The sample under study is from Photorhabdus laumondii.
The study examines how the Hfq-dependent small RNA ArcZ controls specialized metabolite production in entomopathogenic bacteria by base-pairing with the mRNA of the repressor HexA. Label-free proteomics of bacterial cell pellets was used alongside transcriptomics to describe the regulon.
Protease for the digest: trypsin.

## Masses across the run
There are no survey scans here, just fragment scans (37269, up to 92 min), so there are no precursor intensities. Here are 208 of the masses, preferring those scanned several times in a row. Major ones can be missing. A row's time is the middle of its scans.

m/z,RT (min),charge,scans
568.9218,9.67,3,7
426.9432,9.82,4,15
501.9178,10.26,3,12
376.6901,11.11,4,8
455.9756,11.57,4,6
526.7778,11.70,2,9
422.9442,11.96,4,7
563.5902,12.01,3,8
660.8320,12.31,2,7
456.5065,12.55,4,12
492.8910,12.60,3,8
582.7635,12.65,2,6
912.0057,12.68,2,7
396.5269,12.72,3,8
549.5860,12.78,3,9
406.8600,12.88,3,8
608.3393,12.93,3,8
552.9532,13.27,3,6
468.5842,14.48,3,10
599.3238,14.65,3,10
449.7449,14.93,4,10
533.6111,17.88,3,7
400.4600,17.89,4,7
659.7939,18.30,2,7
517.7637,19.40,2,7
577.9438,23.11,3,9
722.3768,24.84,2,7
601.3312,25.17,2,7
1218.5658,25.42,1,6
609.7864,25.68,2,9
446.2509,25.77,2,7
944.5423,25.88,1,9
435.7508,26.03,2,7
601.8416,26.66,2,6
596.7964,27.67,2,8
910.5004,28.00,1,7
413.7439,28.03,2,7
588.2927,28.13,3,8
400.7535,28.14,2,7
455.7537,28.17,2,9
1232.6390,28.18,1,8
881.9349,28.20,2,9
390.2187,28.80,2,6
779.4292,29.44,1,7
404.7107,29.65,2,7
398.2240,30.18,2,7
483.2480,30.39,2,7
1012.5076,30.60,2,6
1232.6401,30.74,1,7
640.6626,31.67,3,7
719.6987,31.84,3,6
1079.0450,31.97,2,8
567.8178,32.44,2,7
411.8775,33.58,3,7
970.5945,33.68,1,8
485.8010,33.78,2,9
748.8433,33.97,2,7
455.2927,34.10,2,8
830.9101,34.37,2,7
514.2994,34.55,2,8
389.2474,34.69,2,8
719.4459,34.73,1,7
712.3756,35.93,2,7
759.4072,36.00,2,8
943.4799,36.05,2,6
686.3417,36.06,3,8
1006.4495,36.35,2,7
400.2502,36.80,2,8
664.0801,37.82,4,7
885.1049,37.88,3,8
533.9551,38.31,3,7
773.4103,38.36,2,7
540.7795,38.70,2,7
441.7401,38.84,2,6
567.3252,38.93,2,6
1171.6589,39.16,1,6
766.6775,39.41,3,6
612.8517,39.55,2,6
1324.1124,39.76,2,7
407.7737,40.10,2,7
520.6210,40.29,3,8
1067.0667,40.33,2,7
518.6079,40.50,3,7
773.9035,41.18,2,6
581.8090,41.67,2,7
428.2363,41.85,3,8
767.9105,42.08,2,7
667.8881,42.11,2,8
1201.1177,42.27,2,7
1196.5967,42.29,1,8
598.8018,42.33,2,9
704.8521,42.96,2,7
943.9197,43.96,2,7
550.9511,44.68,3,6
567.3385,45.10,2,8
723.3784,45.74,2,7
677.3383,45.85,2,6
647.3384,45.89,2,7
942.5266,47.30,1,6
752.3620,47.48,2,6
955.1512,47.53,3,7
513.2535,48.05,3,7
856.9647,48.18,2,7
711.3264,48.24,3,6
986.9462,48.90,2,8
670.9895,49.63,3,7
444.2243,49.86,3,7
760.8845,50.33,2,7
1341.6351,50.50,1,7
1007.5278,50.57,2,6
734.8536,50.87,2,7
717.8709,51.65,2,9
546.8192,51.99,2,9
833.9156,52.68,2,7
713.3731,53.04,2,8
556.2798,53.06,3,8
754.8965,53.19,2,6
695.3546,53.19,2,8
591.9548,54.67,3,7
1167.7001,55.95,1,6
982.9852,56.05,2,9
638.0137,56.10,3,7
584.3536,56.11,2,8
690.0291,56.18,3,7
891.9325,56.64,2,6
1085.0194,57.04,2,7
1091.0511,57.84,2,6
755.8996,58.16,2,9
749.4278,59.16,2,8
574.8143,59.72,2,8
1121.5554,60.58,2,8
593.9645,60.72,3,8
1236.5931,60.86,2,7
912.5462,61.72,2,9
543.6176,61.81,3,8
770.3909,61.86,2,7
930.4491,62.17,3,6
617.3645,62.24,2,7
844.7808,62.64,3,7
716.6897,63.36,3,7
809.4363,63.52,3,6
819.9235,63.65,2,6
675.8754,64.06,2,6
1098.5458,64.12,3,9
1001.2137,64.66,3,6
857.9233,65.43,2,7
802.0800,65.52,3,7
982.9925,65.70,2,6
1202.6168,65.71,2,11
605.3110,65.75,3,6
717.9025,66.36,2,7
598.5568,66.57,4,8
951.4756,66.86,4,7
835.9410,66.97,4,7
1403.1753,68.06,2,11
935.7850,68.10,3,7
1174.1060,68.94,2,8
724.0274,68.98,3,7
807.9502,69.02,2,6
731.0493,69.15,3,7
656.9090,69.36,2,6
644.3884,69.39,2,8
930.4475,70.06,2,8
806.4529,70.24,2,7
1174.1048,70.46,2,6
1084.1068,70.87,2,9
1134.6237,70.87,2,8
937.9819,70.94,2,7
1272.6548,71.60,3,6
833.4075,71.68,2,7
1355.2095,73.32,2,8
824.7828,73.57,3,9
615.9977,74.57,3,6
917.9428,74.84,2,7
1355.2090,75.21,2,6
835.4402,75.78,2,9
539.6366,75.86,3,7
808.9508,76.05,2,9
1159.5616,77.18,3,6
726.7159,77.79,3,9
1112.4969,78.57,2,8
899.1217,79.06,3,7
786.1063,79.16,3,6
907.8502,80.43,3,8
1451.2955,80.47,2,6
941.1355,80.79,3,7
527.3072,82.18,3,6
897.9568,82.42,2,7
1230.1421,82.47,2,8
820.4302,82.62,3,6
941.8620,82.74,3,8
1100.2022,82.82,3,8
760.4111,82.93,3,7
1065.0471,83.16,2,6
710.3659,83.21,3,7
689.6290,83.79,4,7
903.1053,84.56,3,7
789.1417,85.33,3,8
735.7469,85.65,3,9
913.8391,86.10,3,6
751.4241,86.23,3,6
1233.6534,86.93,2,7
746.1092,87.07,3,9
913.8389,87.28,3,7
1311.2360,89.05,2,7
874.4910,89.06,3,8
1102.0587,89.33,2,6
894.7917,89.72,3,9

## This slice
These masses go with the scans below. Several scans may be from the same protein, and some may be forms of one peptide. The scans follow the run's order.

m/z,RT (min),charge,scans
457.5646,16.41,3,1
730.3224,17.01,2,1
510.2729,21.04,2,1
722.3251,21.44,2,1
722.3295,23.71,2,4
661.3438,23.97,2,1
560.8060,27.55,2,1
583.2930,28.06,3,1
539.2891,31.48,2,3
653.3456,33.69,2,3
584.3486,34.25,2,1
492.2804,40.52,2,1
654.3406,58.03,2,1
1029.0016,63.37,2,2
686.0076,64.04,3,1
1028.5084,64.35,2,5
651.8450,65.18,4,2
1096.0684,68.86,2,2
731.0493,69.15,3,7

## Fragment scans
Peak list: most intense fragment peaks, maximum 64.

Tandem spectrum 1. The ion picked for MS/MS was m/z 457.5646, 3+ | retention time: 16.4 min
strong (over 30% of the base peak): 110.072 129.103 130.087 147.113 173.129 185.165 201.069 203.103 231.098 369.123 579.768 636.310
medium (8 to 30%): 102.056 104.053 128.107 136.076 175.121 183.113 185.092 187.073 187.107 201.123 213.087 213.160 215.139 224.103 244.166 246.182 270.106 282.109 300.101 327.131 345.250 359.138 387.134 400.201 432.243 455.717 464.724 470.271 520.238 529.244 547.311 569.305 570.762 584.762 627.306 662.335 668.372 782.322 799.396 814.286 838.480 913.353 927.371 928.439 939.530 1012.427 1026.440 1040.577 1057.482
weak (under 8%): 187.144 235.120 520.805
Ranked matches:
1) VLTEEHDSDVVK [99%]
Protein: Ribosome-binding factor A (rbfA, Q7MYY8)
Identified fragments: {"immonium E": 102.056, "immonium H": 110.072, "y1-H2O": 129.103, "y1-NH3": 130.087, "y1": 147.113, "y3 2+": 173.129, "a2": 185.165, "int. LT-CO": 187.144, "int. TE-CO": 203.103, "int. TE-H2O": 213.087, "b2": 213.160, "int. LT": 215.139, "int. TE": 231.098, "y2": 246.182, "y3": 345.250, "y7 2+": 400.201, "y8-H2O 2+": 455.717, "y8 2+": 464.724, "y9-H2O 2+": 520.238, "y9 2+": 529.244, "y5": 547.311, "y10-H2O 2+": 570.762, "y10 2+": 579.768, "y11-H2O 2+": 627.306, "y11 2+": 636.310, "y6": 662.335, "y7": 799.396, "y8": 928.439, "b9": 1026.440, "y9": 1057.482}

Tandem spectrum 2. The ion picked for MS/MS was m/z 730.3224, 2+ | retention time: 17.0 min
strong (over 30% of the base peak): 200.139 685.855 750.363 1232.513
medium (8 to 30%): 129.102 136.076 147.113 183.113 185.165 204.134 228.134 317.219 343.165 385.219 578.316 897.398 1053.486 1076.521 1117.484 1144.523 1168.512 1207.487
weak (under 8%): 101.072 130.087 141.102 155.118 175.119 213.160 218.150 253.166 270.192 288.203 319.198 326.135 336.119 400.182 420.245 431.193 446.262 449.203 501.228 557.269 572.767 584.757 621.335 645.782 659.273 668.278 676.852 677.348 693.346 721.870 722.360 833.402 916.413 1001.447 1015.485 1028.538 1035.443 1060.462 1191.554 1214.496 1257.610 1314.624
Ranked matches:
1) NIDGYM(+15.99)GDSATTAK [99%]
Protein: BON domain-containing protein (GPY51_19790, A0A6L9JS75)
Identified fragments: {"y1-H2O": 129.102, "y1-NH3": 130.087, "immonium Y": 136.076, "y1": 147.113, "a2": 200.139, "y2": 218.150, "b2": 228.134, "y3": 319.198, "b3-NH3": 326.135, "int. DGY": 336.119, "b3": 343.165, "b4": 400.182, "y4": 420.245, "y9 2+": 449.203, "y6": 578.316, "y7": 693.346, "y8": 750.363, "y9-CH4SO": 833.402, "y9": 897.398, "y11-CH4SO": 1053.486, "y10": 1060.462, "y11": 1117.484, "y12-CH4SO": 1168.512, "y12-H2O": 1214.496, "y12": 1232.513}

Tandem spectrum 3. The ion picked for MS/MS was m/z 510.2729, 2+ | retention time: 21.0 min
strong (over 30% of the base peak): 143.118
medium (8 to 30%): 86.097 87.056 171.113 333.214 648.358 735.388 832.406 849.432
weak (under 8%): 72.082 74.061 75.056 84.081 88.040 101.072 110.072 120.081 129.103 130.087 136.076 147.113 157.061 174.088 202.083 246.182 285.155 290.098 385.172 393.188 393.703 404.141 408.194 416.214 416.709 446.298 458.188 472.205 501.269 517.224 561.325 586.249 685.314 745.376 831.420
Ranked matches:
1) GINSSDISVK [99%]
Protein: BON domain-containing protein (GPY51_19790, A0A6L9JS75)
Identified fragments: {"immonium V": 72.082, "immonium K-NH3": 84.081, "immonium L/I": 86.097, "immonium N": 87.056, "immonium D": 88.040, "y1-H2O": 129.103, "y1-NH3": 130.087, "a2": 143.118, "y1": 147.113, "b2": 171.113, "int. NS-CO": 174.088, "int. NS": 202.083, "y2": 246.182, "b3": 285.155, "int. SSD": 290.098, "y3": 333.214, "int. NSSD": 404.141, "y8-H2O 2+": 416.214, "y8-NH3 2+": 416.709, "y4": 446.298, "precursor-H2O 2+": 501.269, "y5": 561.325, "y6": 648.358, "y7": 735.388, "y8-H2O": 831.420, "y8-NH3": 832.406, "y8": 849.432}

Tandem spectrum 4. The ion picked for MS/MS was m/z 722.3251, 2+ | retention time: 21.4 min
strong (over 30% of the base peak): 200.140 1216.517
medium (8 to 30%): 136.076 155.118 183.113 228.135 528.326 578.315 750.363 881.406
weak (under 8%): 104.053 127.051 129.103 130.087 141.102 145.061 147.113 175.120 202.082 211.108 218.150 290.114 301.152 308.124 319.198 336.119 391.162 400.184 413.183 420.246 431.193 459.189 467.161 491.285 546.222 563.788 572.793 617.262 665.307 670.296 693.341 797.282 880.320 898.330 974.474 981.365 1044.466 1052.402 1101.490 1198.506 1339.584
Relative to scan 2, the neutral mass is about 15.99 Da lighter. Shared peaks include scan 2's b4, y1, y2, y3, y4, y6, y7 and y8. Moved by the same mass: scan 2's y9 to 881.406, y10 to 1044.466, y11 to 1101.490, y12 to 1216.517.
Ranked matches:
1) NIDGYMGDSATTAK [99%]
Protein: BON domain-containing protein (GPY51_19790, A0A6L9JS75)
Identified fragments: {"immonium M": 104.053, "y1-H2O": 129.103, "y1-NH3": 130.087, "immonium Y": 136.076, "y1": 147.113, "a2": 200.140, "b2-NH3": 211.108, "y2": 218.150, "b2": 228.135, "y3": 319.198, "int. DGY": 336.119, "b4": 400.184, "y4": 420.246, "int. DGYM": 467.161, "y5": 491.285, "b5-NH3": 546.222, "y6": 578.315, "y13 2+": 665.307, "y7": 693.341, "y8": 750.363, "y9": 881.406, "y10": 1044.466, "y11": 1101.490, "y12-H2O": 1198.506, "y12": 1216.517}

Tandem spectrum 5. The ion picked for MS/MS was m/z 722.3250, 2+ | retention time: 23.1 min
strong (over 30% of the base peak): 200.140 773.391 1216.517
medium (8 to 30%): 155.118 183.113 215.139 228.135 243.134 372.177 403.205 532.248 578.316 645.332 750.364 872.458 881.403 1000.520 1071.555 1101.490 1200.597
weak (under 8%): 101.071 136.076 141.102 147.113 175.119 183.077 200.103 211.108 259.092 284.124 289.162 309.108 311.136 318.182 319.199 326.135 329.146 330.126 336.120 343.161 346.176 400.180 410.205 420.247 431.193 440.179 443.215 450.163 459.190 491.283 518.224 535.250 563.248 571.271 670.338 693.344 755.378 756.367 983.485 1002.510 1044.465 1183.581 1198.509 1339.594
Same precursor as scan 4, but 2 min later. Recurring here: scan 4's y5, y6, y7, y8, y9, y10, y11 and y12.
Ranked matches:
1) NIDGYMGDSATTAK [99%]
Protein: BON domain-containing protein (GPY51_19790, A0A6L9JS75)
Identified fragments: {"immonium Y": 136.076, "y1": 147.113, "a2": 200.140, "b2-NH3": 211.108, "b2": 228.135, "y3": 319.199, "b3-NH3": 326.135, "int. DGY": 336.120, "b3": 343.161, "b4": 400.180, "y4": 420.247, "y5": 491.283, "a5": 535.250, "b5": 563.248, "y6": 578.316, "y7": 693.344, "y8": 750.364, "y9": 881.403, "y10": 1044.465, "y11": 1101.490, "y12-H2O": 1198.509, "y12": 1216.517}
Probably co-isolated: LEEAQVQLENNR [z=2] - y1 175.119, b2 243.134, y2 289.162, b3 372.177, y3 403.205, b4 443.215, y4 532.248, b5 571.271, y5 645.332, b6 670.338, y6 773.391, y7 872.458, y8 1000.520, y9 1071.555, y10 1200.597

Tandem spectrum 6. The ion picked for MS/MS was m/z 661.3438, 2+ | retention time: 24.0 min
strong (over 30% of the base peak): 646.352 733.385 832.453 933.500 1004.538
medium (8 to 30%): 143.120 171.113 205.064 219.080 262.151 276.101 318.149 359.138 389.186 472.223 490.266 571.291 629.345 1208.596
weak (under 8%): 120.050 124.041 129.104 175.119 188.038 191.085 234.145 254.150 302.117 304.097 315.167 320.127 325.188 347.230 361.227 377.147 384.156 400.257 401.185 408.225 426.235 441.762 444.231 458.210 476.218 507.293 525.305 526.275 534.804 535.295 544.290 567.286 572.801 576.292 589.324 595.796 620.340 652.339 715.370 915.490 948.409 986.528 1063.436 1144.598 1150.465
Ranked matches:
1) IGM(+15.99)ATVSGVEVSR [99%]
Protein: Ribosome-binding factor A (rbfA, Q7MYY8)
Identified fragments: {"a2": 143.120, "b2": 171.113, "y1": 175.119, "int. M(+15.99)A-CO": 191.085, "int. GM(+15.99)": 205.064, "int. M(+15.99)A": 219.080, "b3-CH4SO": 254.150, "y2": 262.151, "int. GM(+15.99)A": 276.101, "int. M(+15.99)AT-H2O": 302.117, "y6-NH3 2+": 315.167, "b3": 318.149, "int. M(+15.99)AT": 320.127, "b4-CH4SO": 325.188, "int. GM(+15.99)AT": 377.147, "b4": 389.186, "b5-CH4SO": 426.235, "b5-H2O": 472.223, "y4": 490.266, "b6-CH4SO": 525.305, "y11-CH4SO 2+": 544.290, "y11-H2O 2+": 567.286, "b6-H2O": 571.291, "y11 2+": 576.292, "y12-H2O 2+": 595.796, "precursor-CH4SO 2+": 629.345, "y6": 646.352, "precursor-H2O 2+": 652.339, "y7": 733.385, "y9-H2O": 915.490, "y9": 933.500, "y10-H2O": 986.528, "y10": 1004.538, "y12-CH4SO": 1144.598, "y12": 1208.596}

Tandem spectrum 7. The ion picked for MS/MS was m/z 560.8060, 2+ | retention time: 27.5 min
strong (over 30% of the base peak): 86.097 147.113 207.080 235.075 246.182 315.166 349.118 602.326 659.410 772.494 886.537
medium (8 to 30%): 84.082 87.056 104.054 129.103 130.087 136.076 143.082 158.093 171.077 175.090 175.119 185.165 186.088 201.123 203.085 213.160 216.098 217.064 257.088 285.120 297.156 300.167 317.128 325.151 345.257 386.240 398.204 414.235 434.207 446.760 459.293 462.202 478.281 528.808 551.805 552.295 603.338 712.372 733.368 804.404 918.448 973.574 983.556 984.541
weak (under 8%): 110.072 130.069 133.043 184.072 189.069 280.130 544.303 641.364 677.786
Ranked matches:
1) M(+15.99)SNLVTNVVK [99%]
Protein: Ribosome-binding factor A (rbfA, Q7MYY8)
Identified fragments: {"immonium K-NH3": 84.082, "immonium L/I": 86.097, "immonium N": 87.056, "immonium M": 104.054, "y1-H2O": 129.103, "y1-NH3": 130.087, "y1": 147.113, "b2-CH4SO": 171.077, "int. LV-CO": 185.165, "int. VT": 201.123, "a2": 207.080, "int. LV": 213.160, "int. TN": 216.098, "b2-H2O": 217.064, "b2": 235.075, "y2": 246.182, "b3-CH4SO": 285.120, "int. SNL-H2O": 297.156, "int. SNL": 315.166, "b3": 349.118, "b4-CH4SO": 398.204, "int. SNLV": 414.235, "a4": 434.207, "y4": 459.293, "b4": 462.202, "y9-H2O 2+": 478.281, "precursor-CH4SO 2+": 528.808, "precursor-H2O 2+": 551.805, "precursor-NH3 2+": 552.295, "y6": 659.410, "b7-CH4SO": 712.372, "y7": 772.494, "y8": 886.537, "y9": 973.574}

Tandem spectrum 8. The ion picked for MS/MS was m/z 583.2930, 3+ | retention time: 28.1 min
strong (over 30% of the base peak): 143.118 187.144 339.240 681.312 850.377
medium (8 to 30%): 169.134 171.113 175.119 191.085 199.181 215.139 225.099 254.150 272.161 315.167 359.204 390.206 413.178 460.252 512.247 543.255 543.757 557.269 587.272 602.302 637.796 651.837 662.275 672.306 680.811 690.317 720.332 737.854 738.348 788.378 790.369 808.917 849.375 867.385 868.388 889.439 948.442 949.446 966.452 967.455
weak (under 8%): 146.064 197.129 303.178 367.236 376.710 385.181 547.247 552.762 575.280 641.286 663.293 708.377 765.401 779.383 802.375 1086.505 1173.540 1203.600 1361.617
Ranked matches:
1) MSNLVTNVVKN(+0.98)DEQR [90%]
Protein: Ribosome-binding factor A (rbfA, Q7MYY8)
Identified fragments: {"y1": 175.119, "a2": 191.085, "y2": 303.178, "y4": 547.247, "y10 2+": 602.302, "y11 2+": 651.837, "y5": 662.275, "y12 2+": 708.377, "y13 2+": 765.401, "y6": 790.369, "y14 2+": 808.917, "y7": 889.439, "y10": 1203.600}

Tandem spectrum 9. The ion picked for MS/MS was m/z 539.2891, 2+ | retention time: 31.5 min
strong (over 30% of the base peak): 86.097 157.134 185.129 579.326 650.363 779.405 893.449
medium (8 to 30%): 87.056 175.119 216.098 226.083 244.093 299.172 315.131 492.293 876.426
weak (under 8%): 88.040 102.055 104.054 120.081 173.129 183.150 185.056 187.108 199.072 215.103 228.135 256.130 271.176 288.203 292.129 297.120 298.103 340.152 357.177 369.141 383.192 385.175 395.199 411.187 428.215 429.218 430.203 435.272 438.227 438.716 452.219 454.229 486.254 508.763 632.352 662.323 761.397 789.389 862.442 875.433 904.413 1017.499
Ranked matches:
1) ALNEASGFIR [99%]
Protein: Ribosome-binding factor A (rbfA, Q7MYY8)
Identified fragments: {"immonium L/I": 86.097, "immonium N": 87.056, "immonium E": 102.055, "immonium F": 120.081, "a2": 157.134, "y1": 175.119, "b2": 185.129, "int. ASG": 216.098, "int. NE-H2O": 226.083, "int. LN": 228.135, "int. NE": 244.093, "a3": 271.176, "y2": 288.203, "int. SGF": 292.129, "int. NEA-H2O": 297.120, "b3": 299.172, "int. NEA": 315.131, "int. LNE": 357.177, "b4-NH3": 411.187, "b4": 428.215, "y3": 435.272, "y8-H2O 2+": 438.227, "y8-NH3 2+": 438.716, "y4": 492.293, "y5": 579.326, "y6-H2O": 632.352, "y6": 650.363, "y7-H2O": 761.397, "y7": 779.405, "y8-H2O": 875.433, "y8-NH3": 876.426, "y8": 893.449}

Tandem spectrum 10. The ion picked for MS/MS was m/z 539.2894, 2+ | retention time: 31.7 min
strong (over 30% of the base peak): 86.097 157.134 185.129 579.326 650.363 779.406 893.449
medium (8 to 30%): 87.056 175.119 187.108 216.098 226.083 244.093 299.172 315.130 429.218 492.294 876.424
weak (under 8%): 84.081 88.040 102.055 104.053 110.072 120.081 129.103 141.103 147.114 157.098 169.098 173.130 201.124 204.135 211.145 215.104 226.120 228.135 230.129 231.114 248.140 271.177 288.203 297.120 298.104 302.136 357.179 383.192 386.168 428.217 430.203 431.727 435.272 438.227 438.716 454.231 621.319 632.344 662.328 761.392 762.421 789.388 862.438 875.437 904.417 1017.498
Same precursor as scan 9 and at about the same time. The peaks in common include that scan's y1, y2, y3, y4, y5, y6, y7 and y8.
Ranked matches:
1) ALNEASGFIR [99%]
Protein: Ribosome-binding factor A (rbfA, Q7MYY8)
Identified fragments: {"immonium L/I": 86.097, "immonium N": 87.056, "immonium E": 102.055, "immonium F": 120.081, "a2": 157.134, "y1": 175.119, "b2": 185.129, "int. ASG": 216.098, "int. NE-H2O": 226.083, "int. LN": 228.135, "int. NE": 244.093, "a3": 271.177, "y2": 288.203, "int. NEA-H2O": 297.120, "b3": 299.172, "int. NEA": 315.130, "int. LNE": 357.179, "b4": 428.217, "y3": 435.272, "y8-H2O 2+": 438.227, "y8-NH3 2+": 438.716, "y4": 492.294, "y5": 579.326, "y6": 650.363, "y7-H2O": 761.392, "y7": 779.406, "y8-H2O": 875.437, "y8-NH3": 876.424, "y8": 893.449}

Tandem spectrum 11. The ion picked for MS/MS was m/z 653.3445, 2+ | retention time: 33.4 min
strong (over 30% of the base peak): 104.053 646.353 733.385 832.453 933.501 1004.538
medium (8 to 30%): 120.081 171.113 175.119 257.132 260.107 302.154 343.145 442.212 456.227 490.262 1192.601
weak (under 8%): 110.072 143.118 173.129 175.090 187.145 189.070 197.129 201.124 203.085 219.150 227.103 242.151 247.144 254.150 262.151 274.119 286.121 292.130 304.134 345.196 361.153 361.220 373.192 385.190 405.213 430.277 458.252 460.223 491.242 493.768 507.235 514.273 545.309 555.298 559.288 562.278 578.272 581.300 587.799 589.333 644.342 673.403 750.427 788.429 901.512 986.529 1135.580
Relative to scan 6, this peptide measures about 16.00 Da lighter. Recurring here: scan 6's b2, y1, y2, y4, y6, y7, y9 and y10. Moved by the same mass: that scan's b3 to 302.154, b4 to 373.192, y12 to 1192.601.
Ranked matches:
1) IGMATVSGVEVSR [99%]
Protein: Ribosome-binding factor A (rbfA, Q7MYY8)
Identified fragments: {"immonium M": 104.053, "a2": 143.118, "b2": 171.113, "int. TV-CO": 173.129, "int. MA-CO": 175.090, "y1": 175.119, "int. GM": 189.070, "int. TV": 201.124, "int. MA": 203.085, "int. GMA": 260.107, "y2": 262.151, "int. MAT-H2O": 286.121, "b3": 302.154, "int. MAT": 304.134, "a4": 345.196, "int. GMAT": 361.153, "y3": 361.220, "b4": 373.192, "b5-H2O": 456.227, "y9-H2O 2+": 458.252, "y4": 490.262, "y10-H2O 2+": 493.768, "b6-H2O": 555.298, "y11-H2O 2+": 559.288, "y12-H2O 2+": 587.799, "y5": 589.333, "precursor-H2O 2+": 644.342, "y6": 646.353, "y7": 733.385, "y8": 832.453, "y9": 933.501, "y10-H2O": 986.529, "y10": 1004.538, "y11": 1135.580, "y12": 1192.601}

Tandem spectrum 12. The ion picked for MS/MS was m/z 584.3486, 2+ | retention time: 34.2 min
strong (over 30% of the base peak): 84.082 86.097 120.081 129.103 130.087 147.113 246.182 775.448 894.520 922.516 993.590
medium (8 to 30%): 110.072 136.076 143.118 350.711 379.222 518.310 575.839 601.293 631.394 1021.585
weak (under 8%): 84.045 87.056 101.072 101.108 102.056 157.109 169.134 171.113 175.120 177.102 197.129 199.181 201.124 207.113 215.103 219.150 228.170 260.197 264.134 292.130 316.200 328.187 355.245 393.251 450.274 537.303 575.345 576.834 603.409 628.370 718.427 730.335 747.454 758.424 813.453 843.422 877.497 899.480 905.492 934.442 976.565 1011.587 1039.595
Ranked matches:
1) RVVYISGFVK [99%]
Protein: BON domain-containing protein (GPY51_19790, A0A6L9JS75)
Identified fragments: {"immonium K-NH3": 84.082, "immonium L/I": 86.097, "immonium K": 101.108, "immonium F": 120.081, "y1-H2O": 129.103, "y1-NH3": 130.087, "immonium Y": 136.076, "y1": 147.113, "int. IS": 201.124, "y2-H2O": 228.170, "y2": 246.182, "int. SGF": 292.130, "b5 2+": 316.200, "b6-H2O 2+": 350.711, "b3": 355.245, "b7-H2O 2+": 379.222, "y3": 393.251, "y4": 450.274, "b4": 518.310, "y5": 537.303, "precursor-H2O 2+": 575.345, "precursor-NH3 2+": 575.839, "b5": 631.394, "b6": 718.427, "a7": 747.454, "b7-NH3": 758.424, "b7": 775.448, "y7": 813.453, "a8": 894.520, "b8-NH3": 905.492, "b8": 922.516, "a9": 993.590, "y9": 1011.587, "b9": 1021.585}

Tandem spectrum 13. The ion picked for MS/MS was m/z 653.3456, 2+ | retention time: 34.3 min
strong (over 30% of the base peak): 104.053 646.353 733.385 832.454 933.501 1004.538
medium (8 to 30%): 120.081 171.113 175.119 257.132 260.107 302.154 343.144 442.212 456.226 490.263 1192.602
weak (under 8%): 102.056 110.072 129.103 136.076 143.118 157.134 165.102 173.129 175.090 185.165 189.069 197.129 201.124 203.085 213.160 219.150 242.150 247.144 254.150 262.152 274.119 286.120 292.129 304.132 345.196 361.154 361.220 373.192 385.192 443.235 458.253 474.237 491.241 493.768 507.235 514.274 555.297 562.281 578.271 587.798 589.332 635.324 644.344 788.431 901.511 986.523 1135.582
The same precursor as scan 11. The peaks in common include scan 11's y5, y6, y7, y8, y9, y10, y11 and y12.
Ranked matches:
1) IGMATVSGVEVSR [99%]
Protein: Ribosome-binding factor A (rbfA, Q7MYY8)
Identified fragments: {"immonium E": 102.056, "immonium M": 104.053, "a2": 143.118, "b2": 171.113, "int. TV-CO": 173.129, "int. MA-CO": 175.090, "y1": 175.119, "int. GM": 189.069, "int. TV": 201.124, "int. MA": 203.085, "int. GMA": 260.107, "y2": 262.152, "int. MAT-H2O": 286.120, "b3": 302.154, "int. MAT": 304.132, "a4": 345.196, "int. GMAT": 361.154, "y3": 361.220, "b4": 373.192, "b5-H2O": 456.226, "y9-H2O 2+": 458.253, "b5": 474.237, "y4": 490.263, "y10-H2O 2+": 493.768, "b6-H2O": 555.297, "y12-H2O 2+": 587.798, "y5": 589.332, "precursor-H2O 2+": 644.344, "y6": 646.353, "y7": 733.385, "y8": 832.454, "y9": 933.501, "y10-H2O": 986.523, "y10": 1004.538, "y11": 1135.582, "y12": 1192.602}

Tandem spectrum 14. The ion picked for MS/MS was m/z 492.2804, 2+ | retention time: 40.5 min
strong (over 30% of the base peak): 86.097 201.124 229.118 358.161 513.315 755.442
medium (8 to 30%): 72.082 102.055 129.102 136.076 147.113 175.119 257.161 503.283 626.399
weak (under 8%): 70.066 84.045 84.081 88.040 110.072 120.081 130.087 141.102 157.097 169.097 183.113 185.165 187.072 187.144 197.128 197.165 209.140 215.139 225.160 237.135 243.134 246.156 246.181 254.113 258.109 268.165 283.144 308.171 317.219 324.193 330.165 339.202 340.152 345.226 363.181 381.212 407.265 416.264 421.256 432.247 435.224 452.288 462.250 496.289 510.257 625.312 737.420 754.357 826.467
Ranked matches:
1) DIEIPAVAR [99%]
Protein: Type II toxin-antitoxin system YafO family toxin (GPY51_19475, A0A6L9JQ31)
Identified fragments: {"immonium P": 70.066, "immonium V": 72.082, "immonium E-H2O": 84.045, "immonium L/I": 86.097, "a1": 88.040, "immonium E": 102.055, "int. PA-CO": 141.102, "int. PA": 169.097, "y1": 175.119, "a2": 201.124, "int. IE-CO": 215.139, "b2": 229.118, "int. IE": 243.134, "y2": 246.156, "y5 2+": 257.161, "int. PAV": 268.165, "a3": 330.165, "int. PAVA": 339.202, "b3-H2O": 340.152, "y3": 345.226, "b3": 358.161, "y4": 416.264, "y5-NH3": 496.289, "y5": 513.315, "y6": 626.399, "y7": 755.442}

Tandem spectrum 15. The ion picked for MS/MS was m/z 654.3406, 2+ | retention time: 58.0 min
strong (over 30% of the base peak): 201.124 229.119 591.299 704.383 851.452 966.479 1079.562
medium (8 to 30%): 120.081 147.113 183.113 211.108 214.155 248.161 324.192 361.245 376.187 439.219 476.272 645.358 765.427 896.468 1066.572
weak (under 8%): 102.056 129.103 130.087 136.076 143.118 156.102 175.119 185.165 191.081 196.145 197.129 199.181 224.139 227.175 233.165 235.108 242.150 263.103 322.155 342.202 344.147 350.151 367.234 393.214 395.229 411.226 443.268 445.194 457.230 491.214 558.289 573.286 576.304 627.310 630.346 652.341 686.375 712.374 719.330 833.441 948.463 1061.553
Ranked matches: not identified

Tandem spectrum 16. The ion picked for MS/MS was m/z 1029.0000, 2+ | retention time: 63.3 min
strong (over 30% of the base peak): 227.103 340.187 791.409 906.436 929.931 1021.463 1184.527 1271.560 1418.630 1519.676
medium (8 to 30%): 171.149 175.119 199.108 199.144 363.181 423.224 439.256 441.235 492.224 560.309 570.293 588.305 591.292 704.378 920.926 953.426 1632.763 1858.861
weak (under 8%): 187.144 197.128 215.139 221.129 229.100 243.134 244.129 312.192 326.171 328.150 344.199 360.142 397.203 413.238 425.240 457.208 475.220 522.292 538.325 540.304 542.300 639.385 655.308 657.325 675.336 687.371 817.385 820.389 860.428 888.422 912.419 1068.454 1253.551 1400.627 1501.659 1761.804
Ranked matches:
1) VVPELTFSYDN(+0.98)SLVEGMR [99%]
Protein: Ribosome-binding factor A (rbfA, Q7MYY8)
Identified fragments: {"a2": 171.149, "y1": 175.119, "int. LT-CO": 187.144, "int. VP": 197.128, "int. PE-CO": 199.108, "b2": 199.144, "int. LT": 215.139, "int. PE": 227.103, "int. EL": 243.134, "int. VPE": 326.171, "int. PEL": 340.187, "y3": 363.181, "b4": 425.240, "int. VPEL": 439.256, "int. PELT": 441.235, "y4": 492.224, "b5": 538.325, "int. PELTF": 588.305, "y5": 591.292, "int. PELTFS": 675.336, "y6": 704.378, "y7": 791.409, "y8-H2O": 888.422, "y8": 906.436, "y16-H2O 2+": 920.926, "y16 2+": 929.931, "y9": 1021.463, "y10": 1184.527, "y11-H2O": 1253.551, "y11": 1271.560, "y12-H2O": 1400.627, "y12": 1418.630, "y13-H2O": 1501.659, "y13": 1519.676, "y14": 1632.763, "y15": 1761.804, "y16": 1858.861}

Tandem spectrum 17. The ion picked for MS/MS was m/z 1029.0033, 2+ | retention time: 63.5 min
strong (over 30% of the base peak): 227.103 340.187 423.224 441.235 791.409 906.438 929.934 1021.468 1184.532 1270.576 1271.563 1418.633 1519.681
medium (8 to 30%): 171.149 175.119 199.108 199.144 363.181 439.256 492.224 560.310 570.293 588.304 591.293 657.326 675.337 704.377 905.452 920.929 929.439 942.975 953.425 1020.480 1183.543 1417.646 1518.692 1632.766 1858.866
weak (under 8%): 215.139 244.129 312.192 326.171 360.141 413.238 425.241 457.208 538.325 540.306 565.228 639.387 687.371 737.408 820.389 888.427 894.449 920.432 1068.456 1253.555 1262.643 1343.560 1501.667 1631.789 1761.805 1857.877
Same precursor as scan 16 and at about the same time. Recurring here: that scan's y10, y11, y12, y13, y14, y15, y16 and y16 2+.
Ranked matches:
1) VVPELTFSYDN(+0.98)SLVEGMR [98%]
Protein: Ribosome-binding factor A (rbfA, Q7MYY8)
Identified fragments: {"a2": 171.149, "y1": 175.119, "int. PE-CO": 199.108, "b2": 199.144, "int. LT": 215.139, "int. PE": 227.103, "int. VPE": 326.171, "int. PEL": 340.187, "y3": 363.181, "b4": 425.241, "int. VPEL": 439.256, "int. PELT": 441.235, "y4": 492.224, "b5": 538.325, "int. PELTF": 588.304, "y5": 591.293, "int. PELTFS": 675.337, "y6": 704.377, "y7": 791.409, "y8-H2O": 888.427, "y8": 906.438, "y16-H2O 2+": 920.929, "y16 2+": 929.934, "precursor-NH3 2+": 1020.480, "y9": 1021.468, "y10": 1184.532, "y11-H2O": 1253.555, "y11": 1271.563, "y12": 1418.633, "y13-H2O": 1501.667, "y13": 1519.681, "y14": 1632.766, "y15": 1761.805, "y16": 1858.866}

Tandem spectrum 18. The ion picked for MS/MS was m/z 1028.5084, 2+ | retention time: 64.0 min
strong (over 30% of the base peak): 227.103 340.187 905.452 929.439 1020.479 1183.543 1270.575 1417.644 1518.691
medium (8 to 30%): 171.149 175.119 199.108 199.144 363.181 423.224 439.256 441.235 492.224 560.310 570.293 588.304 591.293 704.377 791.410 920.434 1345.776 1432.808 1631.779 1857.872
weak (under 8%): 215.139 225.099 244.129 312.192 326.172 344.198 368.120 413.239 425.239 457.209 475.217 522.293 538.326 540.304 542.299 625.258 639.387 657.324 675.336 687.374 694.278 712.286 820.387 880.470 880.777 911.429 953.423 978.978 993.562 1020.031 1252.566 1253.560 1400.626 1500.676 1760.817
Relative to scan 16, the neutral mass is about 0.98 Da lighter. Shared peaks include that scan's b4, b5, y1, y3, y4, y5, y6 and y7. Shifted by that mass: that scan's y8 to 905.452, y9 to 1020.479, y10 to 1183.543, y11 to 1270.575, y12 to 1417.644.
Ranked matches:
1) VVPELTFSYDNSLVEGMR [99%]
Protein: Ribosome-binding factor A (rbfA, Q7MYY8)
Identified fragments: {"a2": 171.149, "y1": 175.119, "int. PE-CO": 199.108, "b2": 199.144, "int. LT": 215.139, "int. PE": 227.103, "int. VPE": 326.172, "int. PEL": 340.187, "y3": 363.181, "b4": 425.239, "int. VPEL": 439.256, "int. PELT": 441.235, "y4": 492.224, "b5": 538.326, "int. PELTF": 588.304, "y5": 591.293, "int. PELTFS": 675.336, "y6": 704.377, "y7": 791.410, "y8": 905.452, "y16-H2O 2+": 920.434, "y16 2+": 929.439, "y17 2+": 978.978, "y9": 1020.479, "y10": 1183.543, "y11-H2O": 1252.566, "y11-H2O iso1": 1253.560, "y11": 1270.575, "y12-NH3": 1400.626, "y12": 1417.644, "y13-H2O": 1500.676, "y13": 1518.691, "y14": 1631.779, "y15": 1760.817, "y16": 1857.872}

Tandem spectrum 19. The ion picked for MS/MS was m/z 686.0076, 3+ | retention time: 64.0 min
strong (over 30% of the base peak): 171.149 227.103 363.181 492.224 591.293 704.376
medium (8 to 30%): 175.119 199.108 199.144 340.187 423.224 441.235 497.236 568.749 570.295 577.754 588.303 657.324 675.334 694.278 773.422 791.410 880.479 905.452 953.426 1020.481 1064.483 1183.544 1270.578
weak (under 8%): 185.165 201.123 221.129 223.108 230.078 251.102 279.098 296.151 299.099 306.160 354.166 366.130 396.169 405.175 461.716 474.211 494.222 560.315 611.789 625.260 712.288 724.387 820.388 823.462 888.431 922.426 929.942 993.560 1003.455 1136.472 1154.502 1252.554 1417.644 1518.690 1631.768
The same neutral mass as scan 18, in a different charge state and at about the same time. The peaks in common include that scan's y7, y8, y9, y10, y11, y12, y13 and y14.
Ranked matches:
1) VVPELTFSYDNSLVEGMR [99%]
Protein: Ribosome-binding factor A (rbfA, Q7MYY8)
Identified fragments: {"a2": 171.149, "y1": 175.119, "int. PE-CO": 199.108, "b2": 199.144, "int. SL": 201.123, "int. SY-CO": 223.108, "int. PE": 227.103, "int. DN": 230.078, "int. SY": 251.102, "int. YD": 279.098, "y5 2+": 296.151, "y2": 306.160, "int. PEL": 340.187, "y3": 363.181, "int. SYD": 366.130, "int. PELT": 441.235, "y4-H2O": 474.211, "y4": 492.224, "int. PELTF": 588.303, "y5": 591.293, "int. PELTFS": 675.334, "y6": 704.376, "y7": 791.410, "y8-NH3": 888.431, "y8": 905.452, "y9-NH3": 1003.455, "y9": 1020.481, "y10": 1183.544, "y11-H2O": 1252.554, "y11": 1270.578, "y12": 1417.644, "y13": 1518.690, "y14": 1631.768}

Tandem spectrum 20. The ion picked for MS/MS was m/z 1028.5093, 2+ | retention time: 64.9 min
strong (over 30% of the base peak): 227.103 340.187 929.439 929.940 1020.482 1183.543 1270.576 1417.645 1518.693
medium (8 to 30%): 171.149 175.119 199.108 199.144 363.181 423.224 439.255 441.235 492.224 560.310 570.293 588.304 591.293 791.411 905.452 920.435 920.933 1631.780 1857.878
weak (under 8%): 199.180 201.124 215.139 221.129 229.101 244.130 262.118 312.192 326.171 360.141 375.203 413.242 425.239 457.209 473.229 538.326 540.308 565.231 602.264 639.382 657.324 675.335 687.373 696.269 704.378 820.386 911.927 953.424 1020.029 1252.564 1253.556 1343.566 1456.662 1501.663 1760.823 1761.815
Same precursor as scan 18. Shared peaks include that scan's y10, y11, y12, y13, y14, y15, y16 and y16 2+.
Ranked matches:
1) VVPELTFSYDNSLVEGMR [99%]
Protein: Ribosome-binding factor A (rbfA, Q7MYY8)
Identified fragments: {"a2": 171.149, "y1": 175.119, "int. PE-CO": 199.108, "b2": 199.144, "int. SL": 201.124, "int. LT": 215.139, "int. PE": 227.103, "int. VPE": 326.171, "int. PEL": 340.187, "y3": 363.181, "b4": 425.239, "int. VPEL": 439.255, "int. PELT": 441.235, "y4": 492.224, "b5": 538.326, "int. PELTF": 588.304, "y5": 591.293, "int. PELTFS": 675.335, "y6": 704.378, "y7": 791.411, "y8": 905.452, "y16-H2O 2+": 920.435, "y16-NH3 2+": 920.933, "y16 2+": 929.439, "y16 2+ iso1": 929.940, "y9": 1020.482, "y10": 1183.543, "y11-H2O": 1252.564, "y11-NH3": 1253.556, "y11": 1270.576, "y12": 1417.645, "y13-NH3": 1501.663, "y13": 1518.693, "y14": 1631.780, "y15": 1760.823, "y15 iso1": 1761.815, "y16": 1857.878}

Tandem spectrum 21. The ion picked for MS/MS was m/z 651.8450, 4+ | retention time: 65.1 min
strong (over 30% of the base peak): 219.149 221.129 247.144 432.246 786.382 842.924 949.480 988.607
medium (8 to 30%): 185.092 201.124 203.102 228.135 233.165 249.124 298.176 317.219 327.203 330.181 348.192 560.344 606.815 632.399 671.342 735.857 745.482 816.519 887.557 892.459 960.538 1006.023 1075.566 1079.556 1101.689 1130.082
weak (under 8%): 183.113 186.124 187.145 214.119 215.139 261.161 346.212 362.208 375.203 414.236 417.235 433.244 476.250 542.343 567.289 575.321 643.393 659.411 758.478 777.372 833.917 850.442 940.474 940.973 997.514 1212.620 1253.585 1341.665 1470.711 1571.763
Ranked matches:
1) VFVTFLNVLTEEHDSDVVKN(+0.98)GIK [99%]
Protein: Ribosome-binding factor A (rbfA, Q7MYY8)
Identified fragments: {"int. VT-H2O": 183.113, "int. NV-CO": 186.124, "int. LT-CO": 187.145, "int. VT": 201.124, "int. NV": 214.119, "int. LT": 215.139, "a2": 219.149, "int. TF-CO": 221.129, "int. LN": 228.135, "int. FL-CO": 233.165, "b2": 247.144, "int. TF": 249.124, "int. FL": 261.161, "y3": 317.219, "int. LNV": 327.203, "int. FVT-H2O": 330.181, "b3": 346.212, "int. FVT": 348.192, "int. TFL": 362.208, "int. FLN": 375.203, "y4-H2O": 414.236, "y4": 432.246, "y4 iso1": 433.244, "int. TFLN": 476.250, "y5": 560.344, "y11 2+": 606.815, "y6": 659.411, "y12 2+": 671.342, "y13 2+": 735.857, "y7": 758.478, "y14-H2O 2+": 777.372, "y14 2+": 786.382, "y15-H2O 2+": 833.917, "y15 2+": 842.924, "y16 2+": 892.459, "y17-H2O 2+": 940.474, "y17-NH3 2+": 940.973, "y17 2+": 949.480, "y9": 960.538, "y18-NH3 2+": 997.514, "y18 2+": 1006.023, "y10": 1075.566, "y19 2+": 1079.556, "y20 2+": 1130.082, "y11": 1212.620, "y12": 1341.665, "y13": 1470.711, "y14": 1571.763}

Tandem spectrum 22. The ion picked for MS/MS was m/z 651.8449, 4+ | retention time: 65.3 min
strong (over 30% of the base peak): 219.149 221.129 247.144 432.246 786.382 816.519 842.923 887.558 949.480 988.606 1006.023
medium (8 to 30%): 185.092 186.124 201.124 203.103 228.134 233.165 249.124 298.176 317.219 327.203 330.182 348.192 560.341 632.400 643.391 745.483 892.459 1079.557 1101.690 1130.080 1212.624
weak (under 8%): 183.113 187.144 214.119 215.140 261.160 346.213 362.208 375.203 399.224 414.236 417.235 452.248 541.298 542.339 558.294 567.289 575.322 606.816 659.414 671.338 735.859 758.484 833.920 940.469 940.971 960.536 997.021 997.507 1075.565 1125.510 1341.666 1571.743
Same precursor as scan 21 and at about the same time. The peaks in common include scan 21's y14, y14 2+, y15 2+, y16 2+, y17 2+, y18 2+, y19 2+ and y20 2+.
Ranked matches:
1) VFVTFLNVLTEEHDSDVVKN(+0.98)GIK [99%]
Protein: Ribosome-binding factor A (rbfA, Q7MYY8)
Identified fragments: {"int. VT-H2O": 183.113, "int. NV-CO": 186.124, "int. LT-CO": 187.144, "int. VT": 201.124, "int. NV": 214.119, "int. LT": 215.140, "a2": 219.149, "int. TF-CO": 221.129, "int. LN": 228.134, "int. FL-CO": 233.165, "b2": 247.144, "int. TF": 249.124, "int. FL": 261.160, "y3": 317.219, "int. LNV": 327.203, "int. FVT-H2O": 330.182, "b3": 346.213, "int. FVT": 348.192, "int. TFL": 362.208, "int. FLN": 375.203, "y4-H2O": 414.236, "y4": 432.246, "y5": 560.341, "y11 2+": 606.816, "y6": 659.414, "y12 2+": 671.338, "y13 2+": 735.859, "y7": 758.484, "y14 2+": 786.382, "y15-H2O 2+": 833.920, "y15 2+": 842.923, "y16 2+": 892.459, "y17-H2O 2+": 940.469, "y17-NH3 2+": 940.971, "y17 2+": 949.480, "y9": 960.536, "y18-H2O 2+": 997.021, "y18-NH3 2+": 997.507, "y18 2+": 1006.023, "y10": 1075.565, "y19 2+": 1079.557, "y20 2+": 1130.080, "y11": 1212.624, "y12": 1341.666, "y14": 1571.743}

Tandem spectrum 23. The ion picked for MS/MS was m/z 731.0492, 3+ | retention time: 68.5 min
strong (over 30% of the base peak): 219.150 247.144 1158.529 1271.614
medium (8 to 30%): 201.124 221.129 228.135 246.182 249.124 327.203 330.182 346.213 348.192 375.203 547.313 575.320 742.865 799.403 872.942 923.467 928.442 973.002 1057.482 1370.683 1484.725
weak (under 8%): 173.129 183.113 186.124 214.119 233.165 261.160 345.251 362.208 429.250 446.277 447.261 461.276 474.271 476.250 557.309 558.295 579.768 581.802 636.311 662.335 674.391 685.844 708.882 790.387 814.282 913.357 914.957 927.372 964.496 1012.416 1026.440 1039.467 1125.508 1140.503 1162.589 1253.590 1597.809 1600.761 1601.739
Compared with scan 1, the neutral mass is about 820.45 Da heavier. The peaks in common include scan 1's y3 2+, y5, y6, y7, y8, y9, y10 2+ and y11 2+.
Ranked matches:
1) VFVTFLNVLTEEHDSDVVK [99%]
Protein: Ribosome-binding factor A (rbfA, Q7MYY8)
Identified fragments: {"y3 2+": 173.129, "int. VT-H2O": 183.113, "int. NV-CO": 186.124, "int. VT": 201.124, "int. NV": 214.119, "a2": 219.150, "int. TF-CO": 221.129, "int. LN": 228.135, "int. FL-CO": 233.165, "y2": 246.182, "b2": 247.144, "int. TF": 249.124, "int. FL": 261.160, "int. LNV": 327.203, "int. FVT-H2O": 330.182, "y3": 345.251, "b3": 346.213, "int. FVT": 348.192, "int. TFL": 362.208, "int. FLN": 375.203, "b4-H2O": 429.250, "b4": 447.261, "int. VTFL": 461.276, "int. FLNV": 474.271, "int. TFLN": 476.250, "y5": 547.313, "y10 2+": 579.768, "y11 2+": 636.311, "y6": 662.335, "y12 2+": 685.844, "y13 2+": 742.865, "y7": 799.403, "y15 2+": 872.942, "y16 2+": 923.467, "y8": 928.442, "y17 2+": 973.002, "y9-H2O": 1039.467, "y9": 1057.482, "y10": 1158.529, "y11": 1271.614, "y12": 1370.683, "y13": 1484.725, "y14": 1597.809}

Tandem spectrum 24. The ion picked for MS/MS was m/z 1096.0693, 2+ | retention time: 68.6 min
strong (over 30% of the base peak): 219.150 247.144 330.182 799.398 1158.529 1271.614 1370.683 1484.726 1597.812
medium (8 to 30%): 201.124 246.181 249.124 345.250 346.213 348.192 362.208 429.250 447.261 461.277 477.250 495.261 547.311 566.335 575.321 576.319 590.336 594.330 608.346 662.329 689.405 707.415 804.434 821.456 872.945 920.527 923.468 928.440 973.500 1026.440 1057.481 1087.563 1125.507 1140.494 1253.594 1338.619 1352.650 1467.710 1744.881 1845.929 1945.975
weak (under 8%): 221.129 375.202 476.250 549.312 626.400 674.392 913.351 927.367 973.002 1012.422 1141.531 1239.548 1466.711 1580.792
Same neutral mass as scan 23, at another charge and at about the same time. Shared peaks include that scan's y10, y11, y12, y13, y14, y15 2+, y16 2+ and y17 2+.
Ranked matches:
1) VFVTFLNVLTEEHDSDVVK [99%]
Protein: Ribosome-binding factor A (rbfA, Q7MYY8)
Identified fragments: {"int. VT": 201.124, "a2": 219.150, "int. TF-CO": 221.129, "y2": 246.181, "b2": 247.144, "int. TF": 249.124, "int. FVT-H2O": 330.182, "y3": 345.250, "b3": 346.213, "int. FVT": 348.192, "int. TFL": 362.208, "int. FLN": 375.202, "b4-H2O": 429.250, "b4": 447.261, "int. VTFL": 461.277, "int. TFLN": 476.250, "int. FVTF": 495.261, "y5": 547.311, "a5": 566.335, "b5-H2O": 576.319, "b5": 594.330, "b6-H2O": 689.405, "b6": 707.415, "y7": 799.398, "b7-NH3": 804.434, "b7": 821.456, "y15 2+": 872.945, "b8": 920.527, "y16 2+": 923.468, "y8": 928.440, "y17 2+": 973.002, "y17 2+ iso1": 973.500, "y9": 1057.481, "precursor-NH3 2+": 1087.563, "y10": 1158.529, "y11-H2O": 1253.594, "y11": 1271.614, "y12": 1370.683, "y13-H2O": 1466.711, "y13-NH3": 1467.710, "y13": 1484.726, "y14-NH3": 1580.792, "y14": 1597.812, "y15": 1744.881, "y16": 1845.929, "b17": 1945.975}

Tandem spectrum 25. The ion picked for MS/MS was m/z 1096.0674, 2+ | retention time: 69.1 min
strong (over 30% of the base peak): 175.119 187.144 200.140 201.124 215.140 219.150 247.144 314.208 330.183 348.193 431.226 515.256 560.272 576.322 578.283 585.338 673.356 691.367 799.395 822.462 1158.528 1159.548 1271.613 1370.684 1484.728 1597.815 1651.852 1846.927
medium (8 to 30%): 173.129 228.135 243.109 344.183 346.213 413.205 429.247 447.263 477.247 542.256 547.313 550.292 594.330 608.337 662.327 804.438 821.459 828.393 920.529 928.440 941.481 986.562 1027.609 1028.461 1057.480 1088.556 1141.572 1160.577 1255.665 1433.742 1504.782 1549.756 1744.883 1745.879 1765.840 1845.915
The same precursor as scan 24. Shared peaks include scan 24's y9, y10, y11, y12, y13, y14, y15 and y16.
Ranked matches:
1) VFVTFLNVLTEEHDSDVVK [99%]
Protein: Ribosome-binding factor A (rbfA, Q7MYY8)
Identified fragments: {"int. VT-CO": 173.129, "int. LT-CO": 187.144, "int. LN-CO": 200.140, "int. VT": 201.124, "int. LT": 215.140, "a2": 219.150, "int. LN": 228.135, "b2": 247.144, "int. VLT": 314.208, "int. FVT-H2O": 330.183, "int. LTE": 344.183, "b3": 346.213, "int. FVT": 348.193, "b4-H2O": 429.247, "b4": 447.263, "y5": 547.313, "b5-H2O": 576.322, "b5": 594.330, "y7": 799.395, "b7-NH3": 804.438, "b7": 821.459, "b8": 920.529, "y8": 928.440, "y9": 1057.480, "y10": 1158.528, "y10 iso1": 1159.548, "y11": 1271.613, "y12": 1370.684, "y13": 1484.728, "y14": 1597.815, "y15": 1744.883, "y15 iso1": 1745.879, "y16": 1845.915, "y16 iso1": 1846.927}

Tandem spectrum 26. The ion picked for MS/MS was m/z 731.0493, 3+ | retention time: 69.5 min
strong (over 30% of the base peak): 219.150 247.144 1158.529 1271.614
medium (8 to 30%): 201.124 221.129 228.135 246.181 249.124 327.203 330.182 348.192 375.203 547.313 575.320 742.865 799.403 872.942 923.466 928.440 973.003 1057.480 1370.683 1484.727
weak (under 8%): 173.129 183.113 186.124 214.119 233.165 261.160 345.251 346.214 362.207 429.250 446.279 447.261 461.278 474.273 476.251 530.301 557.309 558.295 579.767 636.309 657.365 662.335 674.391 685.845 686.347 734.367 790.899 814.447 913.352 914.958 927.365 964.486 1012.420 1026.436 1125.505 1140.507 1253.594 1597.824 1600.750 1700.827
Same precursor as scan 23. The peaks in common include that scan's y11 2+, y12, y12 2+, y13, y13 2+, y15 2+, y16 2+ and y17 2+.
Ranked matches:
1) VFVTFLNVLTEEHDSDVVK [99%]
Protein: Ribosome-binding factor A (rbfA, Q7MYY8)
Identified fragments: {"y3 2+": 173.129, "int. VT-H2O": 183.113, "int. NV-CO": 186.124, "int. VT": 201.124, "int. NV": 214.119, "a2": 219.150, "int. TF-CO": 221.129, "int. LN": 228.135, "int. FL-CO": 233.165, "y2": 246.181, "b2": 247.144, "int. TF": 249.124, "int. FL": 261.160, "int. LNV": 327.203, "int. FVT-H2O": 330.182, "y3": 345.251, "b3": 346.214, "int. FVT": 348.192, "int. TFL": 362.207, "int. FLN": 375.203, "b4-H2O": 429.250, "b4": 447.261, "int. VTFL": 461.278, "int. FLNV": 474.273, "int. TFLN": 476.251, "y5": 547.313, "y10 2+": 579.767, "y11 2+": 636.309, "y6": 662.335, "y12 2+": 685.845, "y12 2+ iso1": 686.347, "y13 2+": 742.865, "y14-NH3 2+": 790.899, "y7": 799.403, "y15 2+": 872.942, "y16 2+": 923.466, "y8": 928.440, "y17 2+": 973.003, "y9": 1057.480, "y10": 1158.529, "y11-H2O": 1253.594, "y11": 1271.614, "y12": 1370.683, "y13": 1484.727}

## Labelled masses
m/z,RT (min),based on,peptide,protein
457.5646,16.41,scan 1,VLTEEHDSDVVK,rbfA
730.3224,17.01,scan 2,NIDGYM(+15.99)GDSATTAK,BON domain-containing protein (A0A6L9JS75)
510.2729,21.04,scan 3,GINSSDISVK,BON domain-containing protein (A0A6L9JS75)
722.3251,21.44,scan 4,NIDGYMGDSATTAK,BON domain-containing protein (A0A6L9JS75)
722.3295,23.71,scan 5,NIDGYMGDSATTAK,BON domain-containing protein (A0A6L9JS75)
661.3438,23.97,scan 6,IGM(+15.99)ATVSGVEVSR,rbfA
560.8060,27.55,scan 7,M(+15.99)SNLVTNVVK,rbfA
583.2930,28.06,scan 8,MSNLVTNVVKN(+0.98)DEQR,rbfA
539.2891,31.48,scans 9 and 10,ALNEASGFIR,rbfA
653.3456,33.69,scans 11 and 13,IGMATVSGVEVSR,rbfA
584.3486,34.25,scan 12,RVVYISGFVK,BON domain-containing protein (A0A6L9JS75)
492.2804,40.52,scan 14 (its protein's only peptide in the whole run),DIEIPAVAR,Type II toxin-antitoxin system YafO family toxin (A0A6L9JQ31) (rests on one peptide)
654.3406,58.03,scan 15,unassigned,-
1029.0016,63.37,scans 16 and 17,VVPELTFSYDN(+0.98)SLVEGMR,rbfA
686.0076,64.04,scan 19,VVPELTFSYDNSLVEGMR,rbfA
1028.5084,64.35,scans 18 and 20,VVPELTFSYDNSLVEGMR,rbfA
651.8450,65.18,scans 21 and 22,VFVTFLNVLTEEHDSDVVKN(+0.98)GIK,rbfA
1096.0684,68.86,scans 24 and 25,VFVTFLNVLTEEHDSDVVK,rbfA
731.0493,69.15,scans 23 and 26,VFVTFLNVLTEEHDSDVVK,rbfA

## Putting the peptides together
- Scans 1, 6, 7, 8, 9, 10, 11, 13, 16, 17, 18, 19, 20, 21, 22, 23, 24, 25 and 26: 8 peptides of Ribosome-binding factor A (rbfA, Q7MYY8). These scans cover residues 32-44, 51-83 and 94-126 of its 136 residues.
- Scans 2, 3, 4, 5 and 12: 3 peptides of BON domain-containing protein (GPY51_19790, A0A6L9JS75). These scans cover residues 51-64, 74-83 and 87-96 of its 125 residues.